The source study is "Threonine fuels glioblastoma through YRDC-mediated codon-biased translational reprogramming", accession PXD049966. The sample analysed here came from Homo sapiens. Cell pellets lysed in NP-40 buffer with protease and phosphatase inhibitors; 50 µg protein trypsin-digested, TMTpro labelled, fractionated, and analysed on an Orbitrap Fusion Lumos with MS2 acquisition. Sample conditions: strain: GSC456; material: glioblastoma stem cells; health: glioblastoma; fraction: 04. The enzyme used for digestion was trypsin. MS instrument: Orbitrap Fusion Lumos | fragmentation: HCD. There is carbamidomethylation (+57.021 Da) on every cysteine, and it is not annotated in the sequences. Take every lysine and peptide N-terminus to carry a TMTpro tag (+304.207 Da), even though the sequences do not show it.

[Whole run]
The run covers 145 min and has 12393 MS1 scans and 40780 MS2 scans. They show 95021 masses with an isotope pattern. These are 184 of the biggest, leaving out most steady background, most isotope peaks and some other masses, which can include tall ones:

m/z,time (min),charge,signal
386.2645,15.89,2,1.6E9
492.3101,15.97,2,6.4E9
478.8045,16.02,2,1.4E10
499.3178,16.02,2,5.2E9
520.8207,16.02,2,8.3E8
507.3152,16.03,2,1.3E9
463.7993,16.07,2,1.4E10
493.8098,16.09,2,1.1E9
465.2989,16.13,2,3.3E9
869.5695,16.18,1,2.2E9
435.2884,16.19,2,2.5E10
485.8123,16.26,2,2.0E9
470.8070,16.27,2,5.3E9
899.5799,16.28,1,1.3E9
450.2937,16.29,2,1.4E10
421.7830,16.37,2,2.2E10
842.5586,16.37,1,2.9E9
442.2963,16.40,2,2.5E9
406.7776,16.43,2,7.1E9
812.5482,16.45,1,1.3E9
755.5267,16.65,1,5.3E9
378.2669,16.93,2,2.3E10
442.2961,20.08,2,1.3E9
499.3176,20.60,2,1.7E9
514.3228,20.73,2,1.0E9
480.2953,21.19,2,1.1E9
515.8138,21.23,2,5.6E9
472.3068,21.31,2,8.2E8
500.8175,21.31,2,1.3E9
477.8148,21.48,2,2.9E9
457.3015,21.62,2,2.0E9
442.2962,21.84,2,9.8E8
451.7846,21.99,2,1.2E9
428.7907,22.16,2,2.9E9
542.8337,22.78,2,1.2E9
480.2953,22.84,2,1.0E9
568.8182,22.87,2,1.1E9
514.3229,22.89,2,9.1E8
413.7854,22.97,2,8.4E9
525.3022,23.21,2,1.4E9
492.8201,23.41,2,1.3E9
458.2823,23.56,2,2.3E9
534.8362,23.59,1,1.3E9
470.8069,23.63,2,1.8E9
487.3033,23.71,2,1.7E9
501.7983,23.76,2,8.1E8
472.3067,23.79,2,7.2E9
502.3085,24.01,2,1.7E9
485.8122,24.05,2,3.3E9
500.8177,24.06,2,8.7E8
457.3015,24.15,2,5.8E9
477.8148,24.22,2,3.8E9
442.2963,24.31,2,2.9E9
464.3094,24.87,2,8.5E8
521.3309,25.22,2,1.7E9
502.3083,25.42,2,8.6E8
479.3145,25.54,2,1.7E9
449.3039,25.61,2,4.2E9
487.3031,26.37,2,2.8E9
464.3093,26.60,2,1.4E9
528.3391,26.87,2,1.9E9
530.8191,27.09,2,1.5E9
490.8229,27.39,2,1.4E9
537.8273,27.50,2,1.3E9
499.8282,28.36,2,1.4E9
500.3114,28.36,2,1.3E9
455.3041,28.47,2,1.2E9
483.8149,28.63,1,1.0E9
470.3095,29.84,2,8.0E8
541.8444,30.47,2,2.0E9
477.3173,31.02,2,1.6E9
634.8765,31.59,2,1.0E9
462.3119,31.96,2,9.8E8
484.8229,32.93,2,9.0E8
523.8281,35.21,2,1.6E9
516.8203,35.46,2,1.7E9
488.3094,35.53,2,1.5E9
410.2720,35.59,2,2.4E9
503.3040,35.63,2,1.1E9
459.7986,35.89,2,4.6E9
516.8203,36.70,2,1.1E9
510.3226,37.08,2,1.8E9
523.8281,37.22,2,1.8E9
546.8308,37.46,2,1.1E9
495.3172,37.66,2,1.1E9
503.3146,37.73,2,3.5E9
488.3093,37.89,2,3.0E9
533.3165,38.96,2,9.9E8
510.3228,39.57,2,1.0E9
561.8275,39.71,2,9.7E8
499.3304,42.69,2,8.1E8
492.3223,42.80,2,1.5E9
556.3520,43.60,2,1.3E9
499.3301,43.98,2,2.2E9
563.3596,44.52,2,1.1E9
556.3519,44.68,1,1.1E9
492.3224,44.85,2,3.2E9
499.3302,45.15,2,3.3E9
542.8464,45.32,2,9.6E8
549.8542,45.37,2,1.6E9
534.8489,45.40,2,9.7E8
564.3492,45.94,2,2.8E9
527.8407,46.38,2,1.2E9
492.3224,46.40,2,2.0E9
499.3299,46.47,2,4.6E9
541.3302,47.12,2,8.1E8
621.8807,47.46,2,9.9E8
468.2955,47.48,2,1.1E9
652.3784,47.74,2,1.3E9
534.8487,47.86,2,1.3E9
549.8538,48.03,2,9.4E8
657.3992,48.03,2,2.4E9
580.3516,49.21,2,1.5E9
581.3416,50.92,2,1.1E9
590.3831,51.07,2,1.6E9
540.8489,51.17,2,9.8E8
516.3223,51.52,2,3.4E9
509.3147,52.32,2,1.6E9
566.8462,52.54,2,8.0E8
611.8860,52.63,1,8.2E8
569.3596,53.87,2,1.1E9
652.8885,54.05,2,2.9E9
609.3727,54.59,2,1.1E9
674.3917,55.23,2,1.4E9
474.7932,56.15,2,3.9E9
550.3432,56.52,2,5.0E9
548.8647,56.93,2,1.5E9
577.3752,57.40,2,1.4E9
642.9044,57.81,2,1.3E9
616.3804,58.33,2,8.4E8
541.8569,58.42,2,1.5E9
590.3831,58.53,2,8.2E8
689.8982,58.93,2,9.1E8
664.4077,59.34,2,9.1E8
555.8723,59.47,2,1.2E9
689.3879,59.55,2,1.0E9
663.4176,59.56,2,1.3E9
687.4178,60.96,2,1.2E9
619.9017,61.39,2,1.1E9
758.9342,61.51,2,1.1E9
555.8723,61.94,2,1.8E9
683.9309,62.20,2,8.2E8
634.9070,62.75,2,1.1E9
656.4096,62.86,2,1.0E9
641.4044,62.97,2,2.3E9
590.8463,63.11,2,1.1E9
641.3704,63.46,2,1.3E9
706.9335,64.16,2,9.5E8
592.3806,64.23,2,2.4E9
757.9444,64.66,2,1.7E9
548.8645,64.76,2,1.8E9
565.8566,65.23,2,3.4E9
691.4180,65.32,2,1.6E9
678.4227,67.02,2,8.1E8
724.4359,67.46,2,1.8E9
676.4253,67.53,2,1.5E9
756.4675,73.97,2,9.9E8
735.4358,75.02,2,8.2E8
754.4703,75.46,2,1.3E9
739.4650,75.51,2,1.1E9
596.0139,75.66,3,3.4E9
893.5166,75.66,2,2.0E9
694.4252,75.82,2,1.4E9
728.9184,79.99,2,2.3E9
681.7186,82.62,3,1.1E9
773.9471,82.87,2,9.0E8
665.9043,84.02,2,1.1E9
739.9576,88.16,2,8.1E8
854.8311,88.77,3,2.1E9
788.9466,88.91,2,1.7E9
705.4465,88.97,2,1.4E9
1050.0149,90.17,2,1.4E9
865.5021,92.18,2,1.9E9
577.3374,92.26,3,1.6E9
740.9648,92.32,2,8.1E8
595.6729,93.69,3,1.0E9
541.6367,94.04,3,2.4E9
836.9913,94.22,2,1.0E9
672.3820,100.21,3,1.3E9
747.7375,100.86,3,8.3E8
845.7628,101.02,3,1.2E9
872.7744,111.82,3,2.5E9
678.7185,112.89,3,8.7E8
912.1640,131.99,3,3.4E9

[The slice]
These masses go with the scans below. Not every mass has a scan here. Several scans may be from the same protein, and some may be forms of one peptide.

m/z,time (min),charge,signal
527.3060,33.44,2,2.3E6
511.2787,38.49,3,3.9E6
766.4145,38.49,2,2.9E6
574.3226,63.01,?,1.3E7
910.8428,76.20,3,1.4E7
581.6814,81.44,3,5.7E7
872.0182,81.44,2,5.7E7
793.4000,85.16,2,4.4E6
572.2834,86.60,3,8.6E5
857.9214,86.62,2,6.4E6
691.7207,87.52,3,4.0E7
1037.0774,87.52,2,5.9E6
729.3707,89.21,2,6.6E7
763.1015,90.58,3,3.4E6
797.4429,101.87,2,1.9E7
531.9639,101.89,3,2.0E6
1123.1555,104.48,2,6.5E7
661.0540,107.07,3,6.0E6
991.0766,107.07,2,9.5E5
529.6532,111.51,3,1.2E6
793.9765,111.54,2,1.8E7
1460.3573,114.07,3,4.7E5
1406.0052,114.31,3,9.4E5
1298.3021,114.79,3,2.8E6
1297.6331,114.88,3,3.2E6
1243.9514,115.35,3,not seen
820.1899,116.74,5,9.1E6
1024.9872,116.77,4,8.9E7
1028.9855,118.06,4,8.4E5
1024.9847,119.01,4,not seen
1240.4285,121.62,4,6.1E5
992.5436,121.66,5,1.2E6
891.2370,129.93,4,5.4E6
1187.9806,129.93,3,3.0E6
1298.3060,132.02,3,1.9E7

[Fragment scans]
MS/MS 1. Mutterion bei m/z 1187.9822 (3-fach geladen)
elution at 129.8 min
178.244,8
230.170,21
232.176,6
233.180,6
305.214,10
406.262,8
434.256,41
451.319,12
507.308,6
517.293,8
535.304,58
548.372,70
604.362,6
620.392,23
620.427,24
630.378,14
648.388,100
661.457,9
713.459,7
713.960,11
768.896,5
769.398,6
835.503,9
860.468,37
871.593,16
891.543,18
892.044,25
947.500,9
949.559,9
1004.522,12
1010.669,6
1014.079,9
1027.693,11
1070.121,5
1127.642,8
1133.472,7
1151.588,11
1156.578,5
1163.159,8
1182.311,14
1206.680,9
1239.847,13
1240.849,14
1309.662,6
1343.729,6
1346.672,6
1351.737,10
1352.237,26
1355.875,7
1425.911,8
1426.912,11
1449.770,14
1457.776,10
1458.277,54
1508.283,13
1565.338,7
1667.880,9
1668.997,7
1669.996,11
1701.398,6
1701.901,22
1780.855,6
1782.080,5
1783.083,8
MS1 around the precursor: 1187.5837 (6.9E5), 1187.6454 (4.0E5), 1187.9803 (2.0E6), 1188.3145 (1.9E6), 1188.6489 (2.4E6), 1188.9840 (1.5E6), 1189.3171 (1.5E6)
Best match: ETLPDSGFSANIEDINEADLVRPLLPK
Confidence in the match: very strong
Next best: none
Source protein: Protein SON (SON, P18583)
Peak assignments:
ion	m/z
intact tag	305.214
a1	406.262
b1	434.256
y1	451.319
a2	507.308
b2-H2O	517.293
b2	535.304
y2	548.372
a3	620.392
y8^2+	620.427
b3-H2O	630.378
b3	648.388
y3	661.457
y10^2+	713.459
y10^2+ M+1	713.960
b5	860.468
y5	871.593
y13^2+	891.543
y13^2+ M+1	892.044
b6	947.500
b7	1004.522
y6-NH3	1010.669
y6	1027.693
y16^2+	1070.121
b8	1151.588
parent-NH3^3+	1182.311
y8	1239.847
y8 M+1	1240.849
b10	1309.662
y22^2+	1351.737
y22^2+ M+1	1352.237
y10	1425.911
y10 M+1	1426.912
y24^2+	1457.776
y12	1668.997
y12 M+1	1669.996
b14	1780.855
y13	1782.080
y13 M+1	1783.083

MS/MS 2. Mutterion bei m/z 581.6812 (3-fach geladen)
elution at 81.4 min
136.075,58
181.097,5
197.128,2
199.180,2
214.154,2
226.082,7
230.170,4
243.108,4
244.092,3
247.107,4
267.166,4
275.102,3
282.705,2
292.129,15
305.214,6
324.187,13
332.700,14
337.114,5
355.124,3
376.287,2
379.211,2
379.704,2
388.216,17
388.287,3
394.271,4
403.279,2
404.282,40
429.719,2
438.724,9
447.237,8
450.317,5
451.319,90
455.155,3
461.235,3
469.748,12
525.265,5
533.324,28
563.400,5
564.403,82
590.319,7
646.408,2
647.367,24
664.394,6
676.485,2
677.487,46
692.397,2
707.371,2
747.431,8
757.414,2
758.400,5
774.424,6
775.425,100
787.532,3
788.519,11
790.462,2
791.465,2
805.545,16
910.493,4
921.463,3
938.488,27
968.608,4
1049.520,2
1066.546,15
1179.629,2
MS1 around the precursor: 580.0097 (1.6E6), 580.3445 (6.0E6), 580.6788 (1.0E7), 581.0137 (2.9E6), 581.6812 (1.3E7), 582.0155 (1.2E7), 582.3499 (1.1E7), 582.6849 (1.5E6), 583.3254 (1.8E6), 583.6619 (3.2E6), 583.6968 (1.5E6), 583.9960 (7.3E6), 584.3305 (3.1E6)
Best match: VENQYQLLK
Confidence in the match: very strong
Next best: none
Source protein: Inhibitor of nuclear factor kappa-B kinase-interacting protein (IKBIP, Q70UQ0)
Peak assignments:
ion	m/z
imm. Y	136.075
int EN-H2O	226.082
int NQ	243.108
int EN	244.092
y2^2+	282.705
int QY	292.129
intact tag	305.214
a1	376.287
y4^2+	403.279
b1	404.282
y1	451.319
b2	533.324
y2	564.403
b3	647.367
y3	677.487
a4	747.431
b4-H2O	757.414
b4-NH3	758.400
b4	775.425
y4-H2O	787.532
y4-NH3	788.519
y4	805.545
a5	910.493
b5-NH3	921.463
b5	938.488
y5	968.608
b6-NH3	1049.520
b6	1066.546
b7	1179.629

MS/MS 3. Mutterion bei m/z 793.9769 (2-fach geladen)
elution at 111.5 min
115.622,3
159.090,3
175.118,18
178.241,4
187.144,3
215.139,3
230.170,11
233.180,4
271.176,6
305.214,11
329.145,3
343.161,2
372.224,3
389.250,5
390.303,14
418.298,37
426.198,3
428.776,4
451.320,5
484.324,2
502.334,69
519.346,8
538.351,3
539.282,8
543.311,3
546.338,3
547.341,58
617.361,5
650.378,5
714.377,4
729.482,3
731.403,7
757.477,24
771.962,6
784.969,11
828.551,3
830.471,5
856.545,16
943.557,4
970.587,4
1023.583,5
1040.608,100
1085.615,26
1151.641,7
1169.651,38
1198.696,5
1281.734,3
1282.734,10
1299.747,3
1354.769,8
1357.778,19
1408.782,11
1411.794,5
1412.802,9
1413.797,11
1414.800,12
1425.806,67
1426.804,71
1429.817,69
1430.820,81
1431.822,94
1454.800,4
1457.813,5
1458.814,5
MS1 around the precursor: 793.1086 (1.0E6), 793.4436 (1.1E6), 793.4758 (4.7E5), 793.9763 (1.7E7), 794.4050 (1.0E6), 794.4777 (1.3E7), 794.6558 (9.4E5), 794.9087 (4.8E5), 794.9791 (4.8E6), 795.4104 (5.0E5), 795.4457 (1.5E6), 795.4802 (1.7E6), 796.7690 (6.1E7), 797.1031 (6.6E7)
Best match: LEPLVNDLTLR
Confidence in the match: very strong
Next best: none
Source protein: Inhibitor of nuclear factor kappa-B kinase-interacting protein (IKBIP, Q70UQ0)
Peak assignments:
ion	m/z
y1	175.118
int LT-CO	187.144
int LT	215.139
y2-NH3	271.176
intact tag	305.214
int VND	329.145
int NDL	343.161
y3-NH3	372.224
y3	389.250
a1	390.303
b1	418.298
y4-H2O	484.324
y4	502.334
a2	519.346
int PLVND	539.282
b2	547.341
y5	617.361
y6-NH3	714.377
a4	729.482
y6	731.403
b4	757.477
parent-H2O^2+	784.969
a5	828.551
y7	830.471
b5	856.545
y8	943.557
b6	970.587
y9-NH3	1023.583
y9	1040.608
b7	1085.615
y10-H2O	1151.641
y10	1169.651
b8	1198.696
b9-H2O	1281.734
b9	1299.747

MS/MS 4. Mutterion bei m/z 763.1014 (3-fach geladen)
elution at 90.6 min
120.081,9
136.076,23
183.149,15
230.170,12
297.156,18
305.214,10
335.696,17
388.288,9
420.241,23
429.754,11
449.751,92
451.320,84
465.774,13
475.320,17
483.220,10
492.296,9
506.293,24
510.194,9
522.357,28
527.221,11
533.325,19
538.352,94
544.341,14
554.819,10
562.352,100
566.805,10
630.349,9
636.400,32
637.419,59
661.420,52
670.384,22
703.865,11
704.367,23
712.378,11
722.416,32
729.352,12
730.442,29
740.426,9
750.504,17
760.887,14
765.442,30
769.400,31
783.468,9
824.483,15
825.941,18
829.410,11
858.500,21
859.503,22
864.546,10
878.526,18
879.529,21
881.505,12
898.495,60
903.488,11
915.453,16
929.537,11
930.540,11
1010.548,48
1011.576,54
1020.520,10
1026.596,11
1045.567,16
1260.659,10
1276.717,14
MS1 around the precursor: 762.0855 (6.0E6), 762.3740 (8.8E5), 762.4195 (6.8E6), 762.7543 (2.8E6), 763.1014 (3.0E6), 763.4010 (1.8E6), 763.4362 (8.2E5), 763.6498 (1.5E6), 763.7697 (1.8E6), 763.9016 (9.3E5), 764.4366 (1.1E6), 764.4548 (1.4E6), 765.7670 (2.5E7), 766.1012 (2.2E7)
Best match: DIHLDLPSNNNLVSK
Confidence in the match: very strong
Next best: none
Source protein: Protein SON (SON, P18583)
Peak assignments:
ion	m/z
intact tag	305.214
b3^2+	335.696
b1	420.241
b5^2+	449.751
y1	451.320
b6^2+	506.293
int PSNNN	527.221
b2	533.325
y2	538.352
b7^2+	554.819
y9-NH3^2+	630.349
y3	637.419
b3	670.384
b10-NH3^2+	703.865
b10^2+	712.378
y4	750.504
b11-NH3^2+	760.887
b11^2+	769.400
b4	783.468
b12^2+	825.941
y5	864.546
b5	898.495
b6	1011.576
y9	1276.717
Probably mixed in: GLSPAQADSQFLENAK/3 at m/z 762.09, with b2 475.320, y2 522.357, b3 562.352, y3 636.400, b5 730.442, y4 765.442, b6 858.500, y5 878.526, b7 929.537

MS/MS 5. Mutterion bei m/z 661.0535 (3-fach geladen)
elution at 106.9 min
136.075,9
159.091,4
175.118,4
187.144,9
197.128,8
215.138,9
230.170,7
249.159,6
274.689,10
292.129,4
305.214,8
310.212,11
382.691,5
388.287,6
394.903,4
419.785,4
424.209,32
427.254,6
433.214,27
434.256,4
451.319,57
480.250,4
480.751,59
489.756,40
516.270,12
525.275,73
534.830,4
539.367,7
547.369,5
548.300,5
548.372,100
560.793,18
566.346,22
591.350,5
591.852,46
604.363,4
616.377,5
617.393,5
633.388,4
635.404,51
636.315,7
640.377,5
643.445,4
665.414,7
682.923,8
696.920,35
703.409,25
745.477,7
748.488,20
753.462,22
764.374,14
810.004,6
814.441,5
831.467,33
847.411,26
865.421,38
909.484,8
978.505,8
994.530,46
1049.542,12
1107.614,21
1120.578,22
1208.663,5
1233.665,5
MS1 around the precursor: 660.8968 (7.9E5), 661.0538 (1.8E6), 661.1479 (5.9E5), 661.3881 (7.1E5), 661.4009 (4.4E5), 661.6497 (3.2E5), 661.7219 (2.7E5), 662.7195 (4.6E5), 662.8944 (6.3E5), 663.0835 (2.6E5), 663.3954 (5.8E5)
Best match: ESDQTLAALLSPK
Confidence in the match: very strong
Next best: none
Source protein: Protein SON (SON, P18583)
Peak assignments:
ion	m/z
y2^2+	274.689
intact tag	305.214
b1	434.256
y1	451.319
y2	548.372
y3-H2O	617.393
y3	635.404
b3	636.315
y4	748.488
b4	764.374
b5-H2O	847.411
b5	865.421
b6	978.505
b7	1049.542
b8	1120.578
b9	1233.665

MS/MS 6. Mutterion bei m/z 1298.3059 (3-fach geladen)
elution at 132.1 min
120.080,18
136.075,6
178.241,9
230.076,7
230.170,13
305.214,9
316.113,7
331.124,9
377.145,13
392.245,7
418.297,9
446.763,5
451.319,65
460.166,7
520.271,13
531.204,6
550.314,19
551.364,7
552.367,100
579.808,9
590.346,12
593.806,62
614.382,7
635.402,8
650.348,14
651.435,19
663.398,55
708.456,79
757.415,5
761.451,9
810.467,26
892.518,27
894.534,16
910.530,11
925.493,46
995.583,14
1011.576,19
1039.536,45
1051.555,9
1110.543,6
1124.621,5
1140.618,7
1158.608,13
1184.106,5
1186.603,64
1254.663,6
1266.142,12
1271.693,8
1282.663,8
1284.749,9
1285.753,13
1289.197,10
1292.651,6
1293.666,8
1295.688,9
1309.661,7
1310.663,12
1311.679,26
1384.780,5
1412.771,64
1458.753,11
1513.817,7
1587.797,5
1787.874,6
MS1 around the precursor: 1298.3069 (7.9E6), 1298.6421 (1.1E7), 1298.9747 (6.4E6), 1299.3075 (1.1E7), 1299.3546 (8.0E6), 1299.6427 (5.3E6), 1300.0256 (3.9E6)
Best match: SGTIFDNFLITNDEAYAEEFGNETW[Oxidation]GVTK
Confidence in the match: moderate
Next best: none
Source protein: Calreticulin (CALR, P27797), if the peptide is right
Peak assignments:
ion	m/z
imm. F	120.080
imm. Y	136.075
int DN	230.076
intact tag	305.214
int DEA	316.113
int TND	331.124
int FDN	377.145
b1	392.245
y5-H2O^2+	446.763
y1	451.319
int TNDE	460.166
b3	550.314
y2	552.367
a4	635.402
y3	651.435
b4	663.398
y4	708.456
b5	810.467
y5-H2O	892.518
y5	910.530
b6	925.493
y6	1011.576
b7	1039.536
y7	1140.618
a8	1158.608
b8	1186.603
y8	1254.663
b9-NH3	1282.663
y9-H2O	1293.666
y9	1311.679
a10	1384.780
b10	1412.771
y10	1458.753
b11	1513.817
y11	1587.797
y13	1787.874

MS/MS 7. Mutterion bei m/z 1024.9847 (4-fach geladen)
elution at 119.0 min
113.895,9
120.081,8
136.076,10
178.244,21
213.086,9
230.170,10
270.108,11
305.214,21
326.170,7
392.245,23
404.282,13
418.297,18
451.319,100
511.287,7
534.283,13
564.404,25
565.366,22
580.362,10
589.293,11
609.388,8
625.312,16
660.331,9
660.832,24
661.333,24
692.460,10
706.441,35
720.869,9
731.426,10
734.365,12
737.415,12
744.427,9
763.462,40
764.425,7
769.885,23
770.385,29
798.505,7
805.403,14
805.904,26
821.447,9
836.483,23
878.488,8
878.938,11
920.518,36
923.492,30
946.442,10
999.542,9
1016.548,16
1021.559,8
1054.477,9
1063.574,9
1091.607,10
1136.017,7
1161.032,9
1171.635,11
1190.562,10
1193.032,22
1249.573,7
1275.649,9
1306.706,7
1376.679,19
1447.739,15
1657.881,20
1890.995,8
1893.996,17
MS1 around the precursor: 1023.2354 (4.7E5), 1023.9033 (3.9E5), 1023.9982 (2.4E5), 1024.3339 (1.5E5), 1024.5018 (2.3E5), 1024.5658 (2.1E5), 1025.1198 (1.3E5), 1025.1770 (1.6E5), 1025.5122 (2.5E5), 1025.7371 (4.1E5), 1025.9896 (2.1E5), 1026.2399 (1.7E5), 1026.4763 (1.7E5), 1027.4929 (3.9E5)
Best match: LFPNSLDQTDM[Oxidation]HGDSEYNIM[Oxidation]FGPDICGPGTK
Confidence in the match: strong
Next best: none
Source protein: Calreticulin (CALR, P27797)
Peak assignments:
ion	m/z
imm. F	120.081
imm. Y	136.076
int GPD	270.108
intact tag	305.214
int PDI	326.170
b1	418.297
y1	451.319
b2	565.366
y3	609.388
y4	706.441
y5	763.462
y6	923.492
b14^2+	946.442
b16^2+	1054.477
b7	1091.607
b17^2+	1136.017
y18^2+	1161.032
b18^2+	1193.032
b19^2+	1249.573

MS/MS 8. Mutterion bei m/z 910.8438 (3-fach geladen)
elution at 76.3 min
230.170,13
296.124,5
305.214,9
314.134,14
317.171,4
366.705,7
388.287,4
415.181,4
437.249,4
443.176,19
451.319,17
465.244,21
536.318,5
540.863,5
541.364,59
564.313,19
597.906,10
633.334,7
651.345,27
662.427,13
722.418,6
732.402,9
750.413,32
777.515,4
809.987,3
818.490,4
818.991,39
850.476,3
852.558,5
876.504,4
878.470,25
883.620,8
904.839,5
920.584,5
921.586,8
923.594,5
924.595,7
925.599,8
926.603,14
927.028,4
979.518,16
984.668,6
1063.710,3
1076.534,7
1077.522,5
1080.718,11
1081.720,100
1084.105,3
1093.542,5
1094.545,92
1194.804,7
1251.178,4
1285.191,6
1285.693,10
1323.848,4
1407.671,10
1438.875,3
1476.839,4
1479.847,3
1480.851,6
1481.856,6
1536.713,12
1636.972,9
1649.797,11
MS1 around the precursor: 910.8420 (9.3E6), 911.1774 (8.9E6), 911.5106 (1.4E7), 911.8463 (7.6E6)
Best match: CVSVQTDPTDEIPTKK
Confidence in the match: very strong
Next best: none
Source protein: Protein SON (SON, P18583)
Peak assignments:
ion	m/z
int TDP-H2O	296.124
intact tag	305.214
int TDP	314.134
int TDPT	415.181
a1	437.249
int PTDE	443.176
y1	451.319
b1	465.244
a2	536.318
y4^2+	541.364
b2	564.313
y5^2+	597.906
b3-H2O	633.334
b3	651.345
y6^2+	662.427
a4	722.418
b4-H2O	732.402
b4	750.413
y9-H2O^2+	809.987
y9^2+	818.991
a5	850.476
y10^2+	876.504
b5	878.470
y2	883.620
parent-H2O^3+	904.839
y11^2+	927.028
b6	979.518
y3	984.668
y4-H2O	1063.710
b7-H2O	1076.534
b7-NH3	1077.522
y4	1081.720
y14^2+	1084.105
b7	1094.545
y5	1194.804
y6	1323.848
b10	1407.671
y7	1438.875
b11	1536.713
y9	1636.972
b12	1649.797

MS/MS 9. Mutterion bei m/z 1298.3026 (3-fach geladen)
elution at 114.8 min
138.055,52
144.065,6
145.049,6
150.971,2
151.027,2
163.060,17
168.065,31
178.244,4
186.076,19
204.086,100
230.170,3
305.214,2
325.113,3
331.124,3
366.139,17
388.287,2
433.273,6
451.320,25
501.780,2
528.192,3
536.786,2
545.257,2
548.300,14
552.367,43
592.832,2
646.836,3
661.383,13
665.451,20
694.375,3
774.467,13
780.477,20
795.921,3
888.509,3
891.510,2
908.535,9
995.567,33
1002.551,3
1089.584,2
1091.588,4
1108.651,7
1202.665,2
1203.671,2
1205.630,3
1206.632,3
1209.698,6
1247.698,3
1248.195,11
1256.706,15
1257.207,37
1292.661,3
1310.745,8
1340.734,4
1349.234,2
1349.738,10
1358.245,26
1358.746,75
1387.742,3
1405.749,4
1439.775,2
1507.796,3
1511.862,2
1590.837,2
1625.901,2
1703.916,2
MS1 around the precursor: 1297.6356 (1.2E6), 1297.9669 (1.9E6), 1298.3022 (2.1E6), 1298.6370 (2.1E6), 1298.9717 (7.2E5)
Best match: QDILN[Glycan:HexNAc2Hex6]NSLTTLSQDITK as its M+2 isotope
Confidence in the match: strong
Next best: none
Source protein: Inhibitor of nuclear factor kappa-B kinase-interacting protein (IKBIP, Q70UQ0)
Peak assignments:
ion	m/z
HexNAc fragment	138.055
HexNAc fragment	144.065
HexNAc-2H2O	168.065
HexNAc-H2O	186.076
HexNAc	204.086
intact tag	305.214
int SQD	331.124
HexHexNAc	366.139
b1	433.273
y1	451.320
Hex2HexNAc	528.192
b2	548.300
y2	552.367
b3	661.383
y3	665.451
b4	774.467
y4	780.477
b5	888.509
y5-NH3	891.510
y5	908.535
y6	995.567
b6	1002.551
b7	1089.584
y7	1108.651
b8	1202.665
b8 M+1	1203.671
y8	1209.698
Y0^2+	1256.706
Y0^2+ M+1	1257.207
y9	1310.745
Y1^2+	1358.245
Y1^2+ M+1	1358.746
b10-NH3	1387.742

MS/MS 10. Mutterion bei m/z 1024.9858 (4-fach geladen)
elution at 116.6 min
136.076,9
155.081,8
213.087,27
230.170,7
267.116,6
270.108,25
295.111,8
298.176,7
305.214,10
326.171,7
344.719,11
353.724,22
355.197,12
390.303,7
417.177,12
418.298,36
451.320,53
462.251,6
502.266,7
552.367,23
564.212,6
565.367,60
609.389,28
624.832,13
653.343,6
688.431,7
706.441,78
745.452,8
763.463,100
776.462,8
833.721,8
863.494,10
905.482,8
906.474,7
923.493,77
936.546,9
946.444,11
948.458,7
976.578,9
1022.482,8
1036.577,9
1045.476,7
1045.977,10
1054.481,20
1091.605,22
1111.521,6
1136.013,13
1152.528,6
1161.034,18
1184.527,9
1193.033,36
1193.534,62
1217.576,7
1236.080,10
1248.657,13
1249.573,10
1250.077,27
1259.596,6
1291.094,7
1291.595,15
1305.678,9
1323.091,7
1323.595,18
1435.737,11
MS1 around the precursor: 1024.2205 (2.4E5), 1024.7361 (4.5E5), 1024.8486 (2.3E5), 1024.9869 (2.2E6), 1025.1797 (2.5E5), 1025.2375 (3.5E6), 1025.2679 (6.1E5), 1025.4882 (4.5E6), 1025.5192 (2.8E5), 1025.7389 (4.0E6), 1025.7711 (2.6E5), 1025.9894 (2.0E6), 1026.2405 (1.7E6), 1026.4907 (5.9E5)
Same precursor as scan 7, but 2 min earlier. Shared peaks include scan 7's b18^2+, b19^2+, y1, y3, y4, y5, y6 and y18^2+.
Best match: LFPNSLDQTDM[Oxidation]HGDSEYNIM[Oxidation]FGPDICGPGTK
Confidence in the match: very strong
Next best: none
Source protein: Calreticulin (CALR, P27797)
Peak assignments:
ion	m/z
imm. Y	136.076
int GP	155.081
int PD	213.087
int M[Oxidation]F-CO	267.116
int GPD	270.108
int M[Oxidation]F	295.111
intact tag	305.214
int PDI	326.171
y4-H2O^2+	344.719
y4^2+	353.724
a1	390.303
int FGPD	417.177
b1	418.298
y1	451.320
y6^2+	462.251
y2	552.367
b2	565.367
y3	609.389
y9^2+	624.832
y10^2+	653.343
y4-H2O	688.431
y4	706.441
y5-H2O	745.452
y5	763.463
b4	776.462
b5	863.494
y6-H2O	905.482
y6-NH3	906.474
y6	923.493
b14^2+	946.444
b6	976.578
y7	1036.577
b16-H2O^2+	1045.476
b16-NH3^2+	1045.977
b16^2+	1054.481
b7	1091.605
b17^2+	1136.013
y18-NH3^2+	1152.528
y18^2+	1161.034
b18-NH3^2+	1184.527
b18^2+	1193.033
b18^2+ M+1	1193.534
y9	1248.657
b19^2+	1249.573
b19^2+ M+1	1250.077
y10	1305.678
b20^2+	1323.091
b20^2+ M+1	1323.595
b10	1435.737

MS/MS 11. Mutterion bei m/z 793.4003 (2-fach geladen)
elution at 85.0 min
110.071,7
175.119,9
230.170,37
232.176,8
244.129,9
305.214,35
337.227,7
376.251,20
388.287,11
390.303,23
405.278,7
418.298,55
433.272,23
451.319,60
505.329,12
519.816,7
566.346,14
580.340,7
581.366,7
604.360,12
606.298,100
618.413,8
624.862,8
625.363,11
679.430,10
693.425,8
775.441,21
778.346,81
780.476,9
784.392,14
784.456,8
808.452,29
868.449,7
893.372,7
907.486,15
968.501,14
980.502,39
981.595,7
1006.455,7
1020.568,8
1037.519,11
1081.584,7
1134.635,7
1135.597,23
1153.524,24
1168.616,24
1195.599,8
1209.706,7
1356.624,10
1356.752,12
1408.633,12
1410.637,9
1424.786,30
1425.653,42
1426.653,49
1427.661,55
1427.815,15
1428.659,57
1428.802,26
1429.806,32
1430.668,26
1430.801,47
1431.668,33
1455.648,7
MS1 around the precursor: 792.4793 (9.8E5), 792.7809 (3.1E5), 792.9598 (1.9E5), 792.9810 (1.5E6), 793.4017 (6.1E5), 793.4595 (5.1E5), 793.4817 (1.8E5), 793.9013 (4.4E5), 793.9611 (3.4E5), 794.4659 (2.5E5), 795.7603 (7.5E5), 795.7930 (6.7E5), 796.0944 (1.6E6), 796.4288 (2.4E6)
Best match: QFLDGDGWTSR
Confidence in the match: very strong
Next best: none
Source protein: Calreticulin (CALR, P27797)
Peak assignments:
ion	m/z
y1	175.119
intact tag	305.214
a1	405.278
b1	433.272
b2	580.340
y5	606.298
b3	693.425
y7	778.346
parent-H2O^2+	784.392
b4	808.452
y8	893.372
b6	980.502
y9	1006.455
b7	1037.519
y10	1153.524

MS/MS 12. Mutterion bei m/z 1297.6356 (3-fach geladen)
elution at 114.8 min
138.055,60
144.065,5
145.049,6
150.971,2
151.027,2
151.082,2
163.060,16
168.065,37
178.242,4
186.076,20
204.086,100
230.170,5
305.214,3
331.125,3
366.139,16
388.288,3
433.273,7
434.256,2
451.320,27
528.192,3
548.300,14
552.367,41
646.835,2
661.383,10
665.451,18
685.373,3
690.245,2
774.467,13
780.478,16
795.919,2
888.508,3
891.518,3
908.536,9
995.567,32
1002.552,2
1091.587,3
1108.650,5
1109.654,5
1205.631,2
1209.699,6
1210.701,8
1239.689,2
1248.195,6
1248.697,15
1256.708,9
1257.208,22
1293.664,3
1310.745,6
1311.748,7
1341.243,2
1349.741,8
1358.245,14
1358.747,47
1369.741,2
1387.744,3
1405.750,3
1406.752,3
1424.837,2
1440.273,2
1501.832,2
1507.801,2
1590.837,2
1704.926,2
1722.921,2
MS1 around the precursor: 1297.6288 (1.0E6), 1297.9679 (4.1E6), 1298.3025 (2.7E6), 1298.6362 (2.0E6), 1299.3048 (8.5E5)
Best match: QDILN[Glycan:HexNAc2Hex6]NSLTTLSQDITK
Confidence in the match: strong
Next best: none
Source protein: Inhibitor of nuclear factor kappa-B kinase-interacting protein (IKBIP, Q70UQ0)
Peak assignments:
ion	m/z
HexNAc fragment	138.055
HexNAc fragment	144.065
HexNAc-2H2O	168.065
HexNAc-H2O	186.076
HexNAc	204.086
intact tag	305.214
int SQD	331.125
HexHexNAc	366.139
b1	433.273
y1	451.320
Hex2HexNAc	528.192
b2	548.300
y2	552.367
b3	661.383
y3	665.451
b4	774.467
y4	780.478
b5	888.508
y5-NH3	891.518
y5	908.536
y6	995.567
b6	1002.552
y7	1108.650
y7 M+1	1109.654
y8	1209.699
y8 M+1	1210.701
Y0^2+	1256.708
Y0^2+ M+1	1257.208
y9	1310.745
y9 M+1	1311.748
Y1^2+	1358.245
b10-NH3	1387.744

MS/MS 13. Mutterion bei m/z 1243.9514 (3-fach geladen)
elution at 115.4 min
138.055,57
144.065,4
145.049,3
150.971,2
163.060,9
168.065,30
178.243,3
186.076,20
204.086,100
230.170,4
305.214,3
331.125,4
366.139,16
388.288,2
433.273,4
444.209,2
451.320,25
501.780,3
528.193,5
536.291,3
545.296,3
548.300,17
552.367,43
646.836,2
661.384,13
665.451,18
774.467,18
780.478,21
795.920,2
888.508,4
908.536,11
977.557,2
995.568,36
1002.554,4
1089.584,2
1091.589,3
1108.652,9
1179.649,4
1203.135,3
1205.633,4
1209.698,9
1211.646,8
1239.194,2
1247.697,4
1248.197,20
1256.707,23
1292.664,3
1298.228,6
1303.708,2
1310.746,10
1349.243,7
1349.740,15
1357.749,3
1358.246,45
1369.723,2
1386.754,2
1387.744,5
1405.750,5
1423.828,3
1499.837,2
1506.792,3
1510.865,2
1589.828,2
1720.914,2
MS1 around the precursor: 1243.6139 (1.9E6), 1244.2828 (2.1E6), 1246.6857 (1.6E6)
Best match: QDILN[Glycan:HexNAc2Hex5]NSLTTLSQDITK as its M+1 isotope
Confidence in the match: strong
Next best: none
Source protein: Inhibitor of nuclear factor kappa-B kinase-interacting protein (IKBIP, Q70UQ0)
Peak assignments:
ion	m/z
HexNAc fragment	138.055
HexNAc fragment	144.065
HexNAc-2H2O	168.065
HexNAc-H2O	186.076
HexNAc	204.086
intact tag	305.214
int SQD	331.125
HexHexNAc	366.139
b1	433.273
int LSQD	444.209
y1	451.320
Hex2HexNAc	528.193
b2	548.300
y2	552.367
b3	661.384
y3	665.451
b4	774.467
y4	780.478
b5	888.508
y5	908.536
y6-H2O	977.557
y6	995.568
b6	1002.554
b7	1089.584
y7	1108.652
y8	1209.698
Y0^2+	1256.707
b9	1303.708
y9	1310.746
Y1^2+	1358.246
b10-H2O	1386.754
b10-NH3	1387.744
y10	1423.828
b11-H2O	1499.837
y11	1510.865

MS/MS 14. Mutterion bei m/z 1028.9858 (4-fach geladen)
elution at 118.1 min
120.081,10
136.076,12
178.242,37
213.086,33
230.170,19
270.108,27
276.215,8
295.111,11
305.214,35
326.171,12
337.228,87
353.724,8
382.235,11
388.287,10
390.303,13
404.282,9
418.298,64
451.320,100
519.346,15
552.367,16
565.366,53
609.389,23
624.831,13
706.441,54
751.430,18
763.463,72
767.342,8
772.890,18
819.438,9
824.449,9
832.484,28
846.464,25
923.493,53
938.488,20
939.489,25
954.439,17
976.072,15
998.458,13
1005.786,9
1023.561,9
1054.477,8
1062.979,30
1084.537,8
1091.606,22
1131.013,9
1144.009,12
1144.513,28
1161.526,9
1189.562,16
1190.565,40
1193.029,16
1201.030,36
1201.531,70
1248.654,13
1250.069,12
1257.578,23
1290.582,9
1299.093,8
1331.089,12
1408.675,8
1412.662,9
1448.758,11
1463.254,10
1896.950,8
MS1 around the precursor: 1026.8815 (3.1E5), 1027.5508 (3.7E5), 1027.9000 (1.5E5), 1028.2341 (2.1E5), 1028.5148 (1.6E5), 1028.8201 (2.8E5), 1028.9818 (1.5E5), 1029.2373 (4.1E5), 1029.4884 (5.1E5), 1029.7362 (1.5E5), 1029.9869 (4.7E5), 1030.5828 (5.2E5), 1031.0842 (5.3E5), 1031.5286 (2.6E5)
Relative to scan 10, the neutral mass is about 16.00 Da heavier. Recurring here: that scan's y2, y3, y4, y4^2+, y5, y6, y9 and y9^2+. Shifted by that mass, divided by the ion's charge: scan 10's b14^2+ to 954.439, b17^2+ to 1144.009, b18^2+ to 1201.030, b19^2+ to 1257.578, b20^2+ to 1331.089.
Best match: LFPNSLDQTDM[Dioxidation]HGDSEYNIM[Oxidation]FGPDICGPGTK
Confidence in the match: moderate
Next best: none
Source protein: Calreticulin (CALR, P27797), if the peptide is right
Peak assignments:
ion	m/z
imm. F	120.081
imm. Y	136.076
int PD	213.086
int GPD	270.108
int M[Oxidation]F	295.111
intact tag	305.214
int PDI	326.171
y4^2+	353.724
y5^2+	382.235
a1	390.303
b1	418.298
y1	451.320
y2	552.367
b2	565.366
y3	609.389
y9^2+	624.831
y4	706.441
y5	763.463
b5-NH3	846.464
y6	923.493
b14^2+	954.439
b7	1091.606
b17^2+	1144.009
b17^2+ M+1	1144.513
b18^2+	1201.030
b18^2+ M+1	1201.531
y9	1248.654
b19^2+	1257.578
b20^2+	1331.089

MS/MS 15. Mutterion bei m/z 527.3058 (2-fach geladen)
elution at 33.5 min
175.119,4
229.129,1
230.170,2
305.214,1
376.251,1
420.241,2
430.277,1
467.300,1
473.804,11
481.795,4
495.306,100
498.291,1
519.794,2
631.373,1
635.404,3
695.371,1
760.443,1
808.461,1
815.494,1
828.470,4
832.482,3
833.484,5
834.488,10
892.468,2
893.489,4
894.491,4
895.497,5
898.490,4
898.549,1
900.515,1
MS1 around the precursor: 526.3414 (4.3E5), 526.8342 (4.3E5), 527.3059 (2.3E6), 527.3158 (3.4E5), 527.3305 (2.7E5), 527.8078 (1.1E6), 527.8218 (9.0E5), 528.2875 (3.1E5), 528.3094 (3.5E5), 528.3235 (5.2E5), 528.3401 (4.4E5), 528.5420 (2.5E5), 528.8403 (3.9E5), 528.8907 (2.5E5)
Best match: AM[Oxidation]TALAR
Confidence in the match: strong
Next best: none
Source protein: Pre-mRNA-splicing factor ISY1 homolog (ISY1, Q9ULR0)
Peak assignments:
ion	m/z
y1	175.119
y2-NH3	229.129
intact tag	305.214
b1	376.251
y4	430.277
parent-CH4SO^2+	495.306
b4-CH4SO	631.373
b4	695.371
b5	808.461
b6-CH4SO	815.494

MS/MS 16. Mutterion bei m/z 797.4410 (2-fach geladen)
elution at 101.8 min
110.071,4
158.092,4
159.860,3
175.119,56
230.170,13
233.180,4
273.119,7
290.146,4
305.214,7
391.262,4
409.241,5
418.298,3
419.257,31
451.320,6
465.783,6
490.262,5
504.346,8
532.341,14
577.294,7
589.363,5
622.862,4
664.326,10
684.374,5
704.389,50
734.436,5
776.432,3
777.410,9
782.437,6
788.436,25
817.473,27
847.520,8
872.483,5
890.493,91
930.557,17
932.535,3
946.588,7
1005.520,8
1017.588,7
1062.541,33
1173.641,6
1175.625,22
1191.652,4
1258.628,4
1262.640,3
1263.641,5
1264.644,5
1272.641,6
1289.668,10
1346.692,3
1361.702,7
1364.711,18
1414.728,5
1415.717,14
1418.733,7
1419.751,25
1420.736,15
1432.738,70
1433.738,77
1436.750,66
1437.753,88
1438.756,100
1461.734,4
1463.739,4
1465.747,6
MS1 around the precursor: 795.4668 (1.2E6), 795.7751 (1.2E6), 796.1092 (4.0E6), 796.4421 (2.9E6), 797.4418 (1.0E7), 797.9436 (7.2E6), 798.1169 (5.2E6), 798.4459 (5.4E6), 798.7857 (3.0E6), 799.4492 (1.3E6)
Best match: NIGDLLSSSIDR
Confidence in the match: very strong
Next best: none
Source protein: Inhibitor of nuclear factor kappa-B kinase-interacting protein (IKBIP, Q70UQ0)
Peak assignments:
ion	m/z
y1-NH3	158.092
y1	175.119
y2-NH3	273.119
y2	290.146
intact tag	305.214
a1	391.262
b1	419.257
y4	490.262
a2	504.346
b2	532.341
y5	577.294
b3	589.363
y6	664.326
b4	704.389
y7	777.410
parent-H2O^2+	788.436
b5	817.473
y8-H2O	872.483
y8	890.493
b6	930.557
y9	1005.520
b7	1017.588
y10	1062.541
b9-H2O	1173.641
y11	1175.625
b9	1191.652

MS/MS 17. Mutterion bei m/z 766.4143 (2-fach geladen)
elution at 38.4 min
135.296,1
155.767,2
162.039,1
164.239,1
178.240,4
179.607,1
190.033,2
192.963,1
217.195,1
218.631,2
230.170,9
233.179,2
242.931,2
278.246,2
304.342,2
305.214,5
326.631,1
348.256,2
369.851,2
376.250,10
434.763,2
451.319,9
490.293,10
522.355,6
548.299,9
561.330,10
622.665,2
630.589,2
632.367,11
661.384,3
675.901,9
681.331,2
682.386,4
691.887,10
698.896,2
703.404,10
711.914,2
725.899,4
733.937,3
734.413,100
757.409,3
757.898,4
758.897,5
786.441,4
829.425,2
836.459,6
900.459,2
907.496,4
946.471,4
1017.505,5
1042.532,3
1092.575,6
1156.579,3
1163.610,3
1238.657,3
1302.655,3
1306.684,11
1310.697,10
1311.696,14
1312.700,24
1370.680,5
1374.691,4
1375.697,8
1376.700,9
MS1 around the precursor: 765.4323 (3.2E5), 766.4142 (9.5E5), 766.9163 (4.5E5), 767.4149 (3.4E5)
Best match: ANAAAM[Oxidation]CAK
Confidence in the match: very strong
Next best: none
Source protein: Protein SON (SON, P18583)
Peak assignments:
ion	m/z
intact tag	305.214
a1	348.256
b1	376.250
y1	451.319
b2	490.293
y2	522.355
b3	561.330
b4	632.367
y3	682.386
b5	703.404
parent-CH4SO^2+	734.413
parent-H2O^2+	757.409
parent-NH3^2+	757.898
b6-CH4SO	786.441
y4	829.425
y5-CH4SO	836.459
y5	900.459
y6-CH4SO	907.496
b7-CH4SO	946.471
b8-CH4SO	1017.505
y7	1042.532
y8-CH4SO	1092.575
y8	1156.579

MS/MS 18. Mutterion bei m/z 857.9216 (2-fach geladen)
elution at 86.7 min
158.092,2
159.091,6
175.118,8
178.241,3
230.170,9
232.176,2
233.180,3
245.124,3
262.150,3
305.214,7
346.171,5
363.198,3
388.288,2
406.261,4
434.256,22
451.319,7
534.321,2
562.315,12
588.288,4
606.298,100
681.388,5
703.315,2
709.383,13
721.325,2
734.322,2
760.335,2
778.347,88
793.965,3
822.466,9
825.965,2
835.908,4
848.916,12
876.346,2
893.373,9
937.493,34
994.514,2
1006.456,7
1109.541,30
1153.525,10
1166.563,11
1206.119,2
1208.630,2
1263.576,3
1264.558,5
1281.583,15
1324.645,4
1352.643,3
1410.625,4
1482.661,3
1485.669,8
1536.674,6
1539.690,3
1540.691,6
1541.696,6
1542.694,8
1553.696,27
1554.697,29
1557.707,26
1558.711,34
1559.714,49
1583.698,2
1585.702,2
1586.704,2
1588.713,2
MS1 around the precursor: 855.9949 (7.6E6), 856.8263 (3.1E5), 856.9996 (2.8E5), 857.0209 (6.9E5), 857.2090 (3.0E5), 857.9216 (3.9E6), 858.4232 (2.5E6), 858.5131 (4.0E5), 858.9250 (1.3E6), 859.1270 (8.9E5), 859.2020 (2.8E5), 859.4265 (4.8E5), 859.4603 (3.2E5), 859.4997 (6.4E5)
Compared with scan 11, this peptide measures about 129.04 Da heavier. Shared peaks include that scan's y1, y5, y7, y8, y9 and y10. Moved by the same mass: scan 11's b1 to 562.315 (b2 here), b2 to 709.383 (b3 here), b3 to 822.466 (b4 here), b4 to 937.493 (b5 here), b6 to 1109.541 (b7 here).
Best match: EQFLDGDGWTSR
Confidence in the match: very strong
Next best: none
Source protein: Calreticulin (CALR, P27797)
Peak assignments:
ion	m/z
y1-NH3	158.092
imm. W	159.091
y1	175.118
y2-NH3	245.124
y2	262.150
intact tag	305.214
y3-NH3	346.171
y3	363.198
a1	406.261
b1	434.256
a2	534.321
b2	562.315
y5-H2O	588.288
y5	606.298
a3	681.388
y6-H2O	703.315
b3	709.383
y6	721.325
y7-H2O	760.335
y7	778.347
b4	822.466
parent-H2O^2+	848.916
y8-NH3	876.346
y8	893.373
b5	937.493
b6	994.514
y9	1006.456
b7	1109.541
y10	1153.525
b8	1166.563
y11-H2O	1263.576
y11-NH3	1264.558
y11	1281.583
a9	1324.645
b9	1352.643

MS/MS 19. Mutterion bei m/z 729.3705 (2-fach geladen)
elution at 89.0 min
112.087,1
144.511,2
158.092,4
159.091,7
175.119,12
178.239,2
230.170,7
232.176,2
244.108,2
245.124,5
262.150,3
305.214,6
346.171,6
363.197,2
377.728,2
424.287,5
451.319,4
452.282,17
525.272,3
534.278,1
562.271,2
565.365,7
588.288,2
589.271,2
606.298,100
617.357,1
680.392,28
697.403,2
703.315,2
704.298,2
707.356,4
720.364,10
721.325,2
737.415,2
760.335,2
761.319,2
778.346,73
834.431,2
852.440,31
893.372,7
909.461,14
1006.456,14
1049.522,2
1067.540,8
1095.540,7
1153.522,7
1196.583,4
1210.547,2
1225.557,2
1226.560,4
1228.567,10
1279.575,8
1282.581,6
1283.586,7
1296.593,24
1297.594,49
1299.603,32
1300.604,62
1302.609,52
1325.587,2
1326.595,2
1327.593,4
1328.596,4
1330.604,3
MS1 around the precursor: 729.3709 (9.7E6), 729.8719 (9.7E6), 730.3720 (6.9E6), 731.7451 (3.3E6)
Compared with scan 11, the neutral mass is about 128.06 Da lighter. The peaks in common include scan 11's y1, y5, y7, y8 and y9. Shifted by that mass: that scan's b2 to 452.282 (b1 here), b3 to 565.365 (b2 here), b4 to 680.392 (b3 here), b6 to 852.440 (b5 here), b7 to 909.461 (b6 here).
Best match: FLDGDGWTSR
Confidence in the match: very strong
Next best: none
Source protein: Calreticulin (CALR, P27797)
Peak assignments:
ion	m/z
imm. R-NH3	112.087
y1-NH3	158.092
imm. W	159.091
y1	175.119
int GW	244.108
y2-NH3	245.124
y2	262.150
intact tag	305.214
y3-NH3	346.171
y3	363.197
a1	424.287
b1	452.282
b2	565.365
y5-H2O	588.288
y5-NH3	589.271
y5	606.298
b3	680.392
y6-H2O	703.315
y6-NH3	704.298
parent-H2O^2+	720.364
y6	721.325
b4	737.415
y7-H2O	760.335
y7-NH3	761.319
y7	778.346
b5-H2O	834.431
b5	852.440
y8	893.372
b6	909.461
y9	1006.456
a7	1067.540
b7	1095.540
b8	1196.583

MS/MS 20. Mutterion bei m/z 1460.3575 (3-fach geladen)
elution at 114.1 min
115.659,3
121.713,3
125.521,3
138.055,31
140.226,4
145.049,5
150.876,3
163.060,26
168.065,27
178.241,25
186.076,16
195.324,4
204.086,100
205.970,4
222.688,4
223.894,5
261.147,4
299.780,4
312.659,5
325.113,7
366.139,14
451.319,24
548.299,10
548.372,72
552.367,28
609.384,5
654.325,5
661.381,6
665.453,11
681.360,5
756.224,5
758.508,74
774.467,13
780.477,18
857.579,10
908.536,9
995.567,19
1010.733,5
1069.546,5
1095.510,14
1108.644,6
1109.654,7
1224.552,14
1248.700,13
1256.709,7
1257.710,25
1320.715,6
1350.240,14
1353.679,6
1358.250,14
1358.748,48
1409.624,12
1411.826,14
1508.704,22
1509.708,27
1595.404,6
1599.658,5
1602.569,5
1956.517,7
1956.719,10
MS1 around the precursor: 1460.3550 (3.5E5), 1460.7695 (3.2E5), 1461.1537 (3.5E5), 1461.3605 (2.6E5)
Best match: QDILN[Glycan:HexNAc2Hex9]NSLTTLSQDITK as its M+2 isotope
Confidence in the match: strong
Next best: none
Source protein: Inhibitor of nuclear factor kappa-B kinase-interacting protein (IKBIP, Q70UQ0)
Peak assignments:
ion	m/z
HexNAc fragment	138.055
HexNAc-2H2O	168.065
HexNAc-H2O	186.076
HexNAc	204.086
HexHexNAc	366.139
y1	451.319
b2	548.299
y2	552.367
b3	661.381
y3	665.453
b4	774.467
y4	780.477
y5	908.536
y6	995.567
y7	1108.644
y7 M+1	1109.654
Y0^2+	1256.709
Y1^2+	1358.250
Y1^2+ M+1	1358.748

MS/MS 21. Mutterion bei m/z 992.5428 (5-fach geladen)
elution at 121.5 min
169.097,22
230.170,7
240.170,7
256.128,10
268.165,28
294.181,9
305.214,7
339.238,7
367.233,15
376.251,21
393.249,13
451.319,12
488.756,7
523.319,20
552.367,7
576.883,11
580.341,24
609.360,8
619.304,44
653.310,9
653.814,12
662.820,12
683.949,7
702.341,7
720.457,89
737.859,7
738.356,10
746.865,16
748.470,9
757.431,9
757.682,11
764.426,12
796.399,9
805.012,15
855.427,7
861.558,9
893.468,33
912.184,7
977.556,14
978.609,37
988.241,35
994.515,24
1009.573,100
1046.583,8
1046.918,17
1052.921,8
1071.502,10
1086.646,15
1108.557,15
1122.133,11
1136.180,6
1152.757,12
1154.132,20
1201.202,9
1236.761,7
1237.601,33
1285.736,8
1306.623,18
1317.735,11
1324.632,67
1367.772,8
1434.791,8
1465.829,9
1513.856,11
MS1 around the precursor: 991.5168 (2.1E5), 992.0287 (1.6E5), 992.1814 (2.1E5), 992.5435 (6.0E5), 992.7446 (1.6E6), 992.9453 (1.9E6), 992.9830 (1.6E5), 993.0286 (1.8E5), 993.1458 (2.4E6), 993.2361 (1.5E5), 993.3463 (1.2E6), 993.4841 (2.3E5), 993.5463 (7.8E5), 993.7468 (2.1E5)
Best match: AFGPSETNESPAVVLEPPVVSM[Oxidation]EVSEPHILETLKPATK
Confidence in the match: very strong
Next best: none
Source protein: Protein SON (SON, P18583)
Peak assignments:
ion	m/z
int PA	169.097
int SPA	256.128
int PAV	268.165
int PPV	294.181
intact tag	305.214
int PAVV	367.233
b1	376.251
int PPVV	393.249
y1	451.319
b2	523.319
y2	552.367
y5^2+	576.883
b3	580.341
int PAVVLE	609.360
y7^2+	683.949
y4	720.457
y8^2+	748.470
b5	764.426
y9^2+	805.012
y10^2+	861.558
b6	893.468
y12^2+	978.609
b7	994.515
y22^3+	1009.573
y14^2+	1086.646
b8	1108.557
y15^2+	1136.180
y5	1152.757
b9	1237.601
y18-CH4SO^2+	1285.736
b10-H2O	1306.623
y18^2+	1317.735
b10	1324.632
y22^2+	1513.856

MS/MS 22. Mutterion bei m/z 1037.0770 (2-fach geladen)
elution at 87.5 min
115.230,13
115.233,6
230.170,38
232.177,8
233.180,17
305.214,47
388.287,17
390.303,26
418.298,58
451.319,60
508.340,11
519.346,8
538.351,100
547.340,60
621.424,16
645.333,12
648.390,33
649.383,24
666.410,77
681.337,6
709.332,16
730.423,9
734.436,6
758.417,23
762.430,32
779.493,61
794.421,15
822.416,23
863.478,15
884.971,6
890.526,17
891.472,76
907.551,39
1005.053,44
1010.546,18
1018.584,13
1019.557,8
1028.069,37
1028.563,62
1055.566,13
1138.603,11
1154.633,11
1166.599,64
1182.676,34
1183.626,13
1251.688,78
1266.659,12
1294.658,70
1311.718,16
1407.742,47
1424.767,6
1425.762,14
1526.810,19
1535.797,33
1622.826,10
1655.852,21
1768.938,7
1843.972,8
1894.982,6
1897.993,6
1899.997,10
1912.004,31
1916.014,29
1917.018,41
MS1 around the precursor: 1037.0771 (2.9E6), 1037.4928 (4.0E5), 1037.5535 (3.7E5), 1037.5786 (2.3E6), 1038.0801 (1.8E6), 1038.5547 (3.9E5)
Best match: LETNEFQQLQSK
Confidence in the match: very strong
Next best: none
Source protein: Inhibitor of nuclear factor kappa-B kinase-interacting protein (IKBIP, Q70UQ0)
Peak assignments:
ion	m/z
intact tag	305.214
a1	390.303
b1	418.298
y1	451.319
a2	519.346
y2	538.351
b2	547.340
b3	648.390
y3-NH3	649.383
y3	666.410
a4	734.436
b4	762.430
y4	779.493
a5	863.478
y5-NH3	890.526
b5	891.472
y5	907.551
y6-NH3	1018.584
parent-H2O^2+	1028.069
parent-NH3^2+	1028.563
a7	1138.603
b7	1166.599
y7	1182.676
a8	1266.659
b8	1294.658
y8	1311.718
b9	1407.742
y9	1425.762
y10	1526.810
b10	1535.797
b11	1622.826
y11	1655.852

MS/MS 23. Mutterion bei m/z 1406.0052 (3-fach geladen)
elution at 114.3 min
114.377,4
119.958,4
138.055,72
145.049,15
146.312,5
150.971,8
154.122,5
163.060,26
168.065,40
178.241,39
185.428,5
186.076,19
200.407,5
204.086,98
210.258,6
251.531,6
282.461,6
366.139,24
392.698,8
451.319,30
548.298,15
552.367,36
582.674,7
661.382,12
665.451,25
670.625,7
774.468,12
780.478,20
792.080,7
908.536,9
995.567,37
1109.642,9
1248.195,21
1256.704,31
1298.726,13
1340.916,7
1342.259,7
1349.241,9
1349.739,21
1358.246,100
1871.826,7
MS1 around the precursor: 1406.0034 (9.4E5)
Best match: QDILN[Glycan:HexNAc2Hex8]NSLTTLSQDITK as its M+1 isotope
Confidence in the match: strong
Next best: none
Source protein: Inhibitor of nuclear factor kappa-B kinase-interacting protein (IKBIP, Q70UQ0)
Peak assignments:
ion	m/z
HexNAc fragment	138.055
HexNAc-2H2O	168.065
HexNAc-H2O	186.076
HexNAc	204.086
HexHexNAc	366.139
y1	451.319
b2	548.298
y2	552.367
b3	661.382
y3	665.451
b4	774.468
y4	780.478
y5	908.536
y6	995.567
Y0^2+	1256.704
Y1^2+	1358.246

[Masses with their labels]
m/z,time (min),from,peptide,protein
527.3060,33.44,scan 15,AM[Oxidation]TALAR,ISY1
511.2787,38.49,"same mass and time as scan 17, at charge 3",ANAAAM[Oxidation]CAK,SON
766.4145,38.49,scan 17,ANAAAM[Oxidation]CAK,SON
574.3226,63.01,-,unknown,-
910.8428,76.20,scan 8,CVSVQTDPTDEIPTKK,SON
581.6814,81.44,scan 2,VENQYQLLK,IKBIP
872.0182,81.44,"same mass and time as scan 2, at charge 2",VENQYQLLK,IKBIP
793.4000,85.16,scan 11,QFLDGDGWTSR,CALR
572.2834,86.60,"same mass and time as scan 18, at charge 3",EQFLDGDGWTSR,CALR
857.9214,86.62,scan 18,EQFLDGDGWTSR,CALR
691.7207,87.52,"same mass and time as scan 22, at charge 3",LETNEFQQLQSK,IKBIP
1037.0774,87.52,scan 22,LETNEFQQLQSK,IKBIP
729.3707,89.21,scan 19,FLDGDGWTSR,CALR
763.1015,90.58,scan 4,DIHLDLPSNNNLVSK,SON
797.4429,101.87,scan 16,NIGDLLSSSIDR,IKBIP
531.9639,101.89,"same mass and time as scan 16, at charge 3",NIGDLLSSSIDR,IKBIP
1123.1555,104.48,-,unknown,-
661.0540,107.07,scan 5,ESDQTLAALLSPK,SON
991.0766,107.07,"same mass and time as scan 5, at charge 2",ESDQTLAALLSPK,SON
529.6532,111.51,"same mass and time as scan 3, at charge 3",LEPLVNDLTLR,IKBIP
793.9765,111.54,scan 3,LEPLVNDLTLR,IKBIP
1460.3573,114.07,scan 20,QDILN[Glycan:HexNAc2Hex9]NSLTTLSQDITK as its M+2 isotope,IKBIP
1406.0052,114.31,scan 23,QDILN[Glycan:HexNAc2Hex8]NSLTTLSQDITK as its M+1 isotope,IKBIP
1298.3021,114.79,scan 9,QDILN[Glycan:HexNAc2Hex6]NSLTTLSQDITK as its M+2 isotope,IKBIP
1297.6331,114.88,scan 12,QDILN[Glycan:HexNAc2Hex6]NSLTTLSQDITK,IKBIP
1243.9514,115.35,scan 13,QDILN[Glycan:HexNAc2Hex5]NSLTTLSQDITK as its M+1 isotope,IKBIP
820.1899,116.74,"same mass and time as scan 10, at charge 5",LFPNSLDQTDM[Oxidation]HGDSEYNIM[Oxidation]FGPDICGPGTK,CALR
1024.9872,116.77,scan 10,LFPNSLDQTDM[Oxidation]HGDSEYNIM[Oxidation]FGPDICGPGTK,CALR
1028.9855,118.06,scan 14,LFPNSLDQTDM[Dioxidation]HGDSEYNIM[Oxidation]FGPDICGPGTK (uncertain),"CALR, if the peptide is right"
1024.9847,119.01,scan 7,LFPNSLDQTDM[Oxidation]HGDSEYNIM[Oxidation]FGPDICGPGTK,CALR
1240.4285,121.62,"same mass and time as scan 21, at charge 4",AFGPSETNESPAVVLEPPVVSM[Oxidation]EVSEPHILETLKPATK,SON
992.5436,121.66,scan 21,AFGPSETNESPAVVLEPPVVSM[Oxidation]EVSEPHILETLKPATK,SON
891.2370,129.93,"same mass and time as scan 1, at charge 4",ETLPDSGFSANIEDINEADLVRPLLPK,SON
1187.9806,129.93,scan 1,ETLPDSGFSANIEDINEADLVRPLLPK,SON
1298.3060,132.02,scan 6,SGTIFDNFLITNDEAYAEEFGNETW[Oxidation]GVTK (uncertain),"CALR, if the peptide is right"

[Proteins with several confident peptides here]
- Scans 1, 4, 5, 8, 17 and 21: 6 peptides of Protein SON (SON, P18583). These scans cover residues 92-107, 173-210, 1663-1677, 1687-1699, 1714-1740 and 2064-2072 of its 2426 residues.
- Scans 2, 3, 9, 12, 13, 16, 20, 22 and 23: 5 peptides of Inhibitor of nuclear factor kappa-B kinase-interacting protein (IKBIP, Q70UQ0). These scans cover residues 72-92, 140-156, 213-224 and 294-304 of its 350 residues.
- Scans 7, 10, 11, 18 and 19: 4 peptides of Calreticulin (CALR, P27797). These scans cover residues 25-36 and 112-142 of its 417 residues. Scans 6 and 14 may belong here too.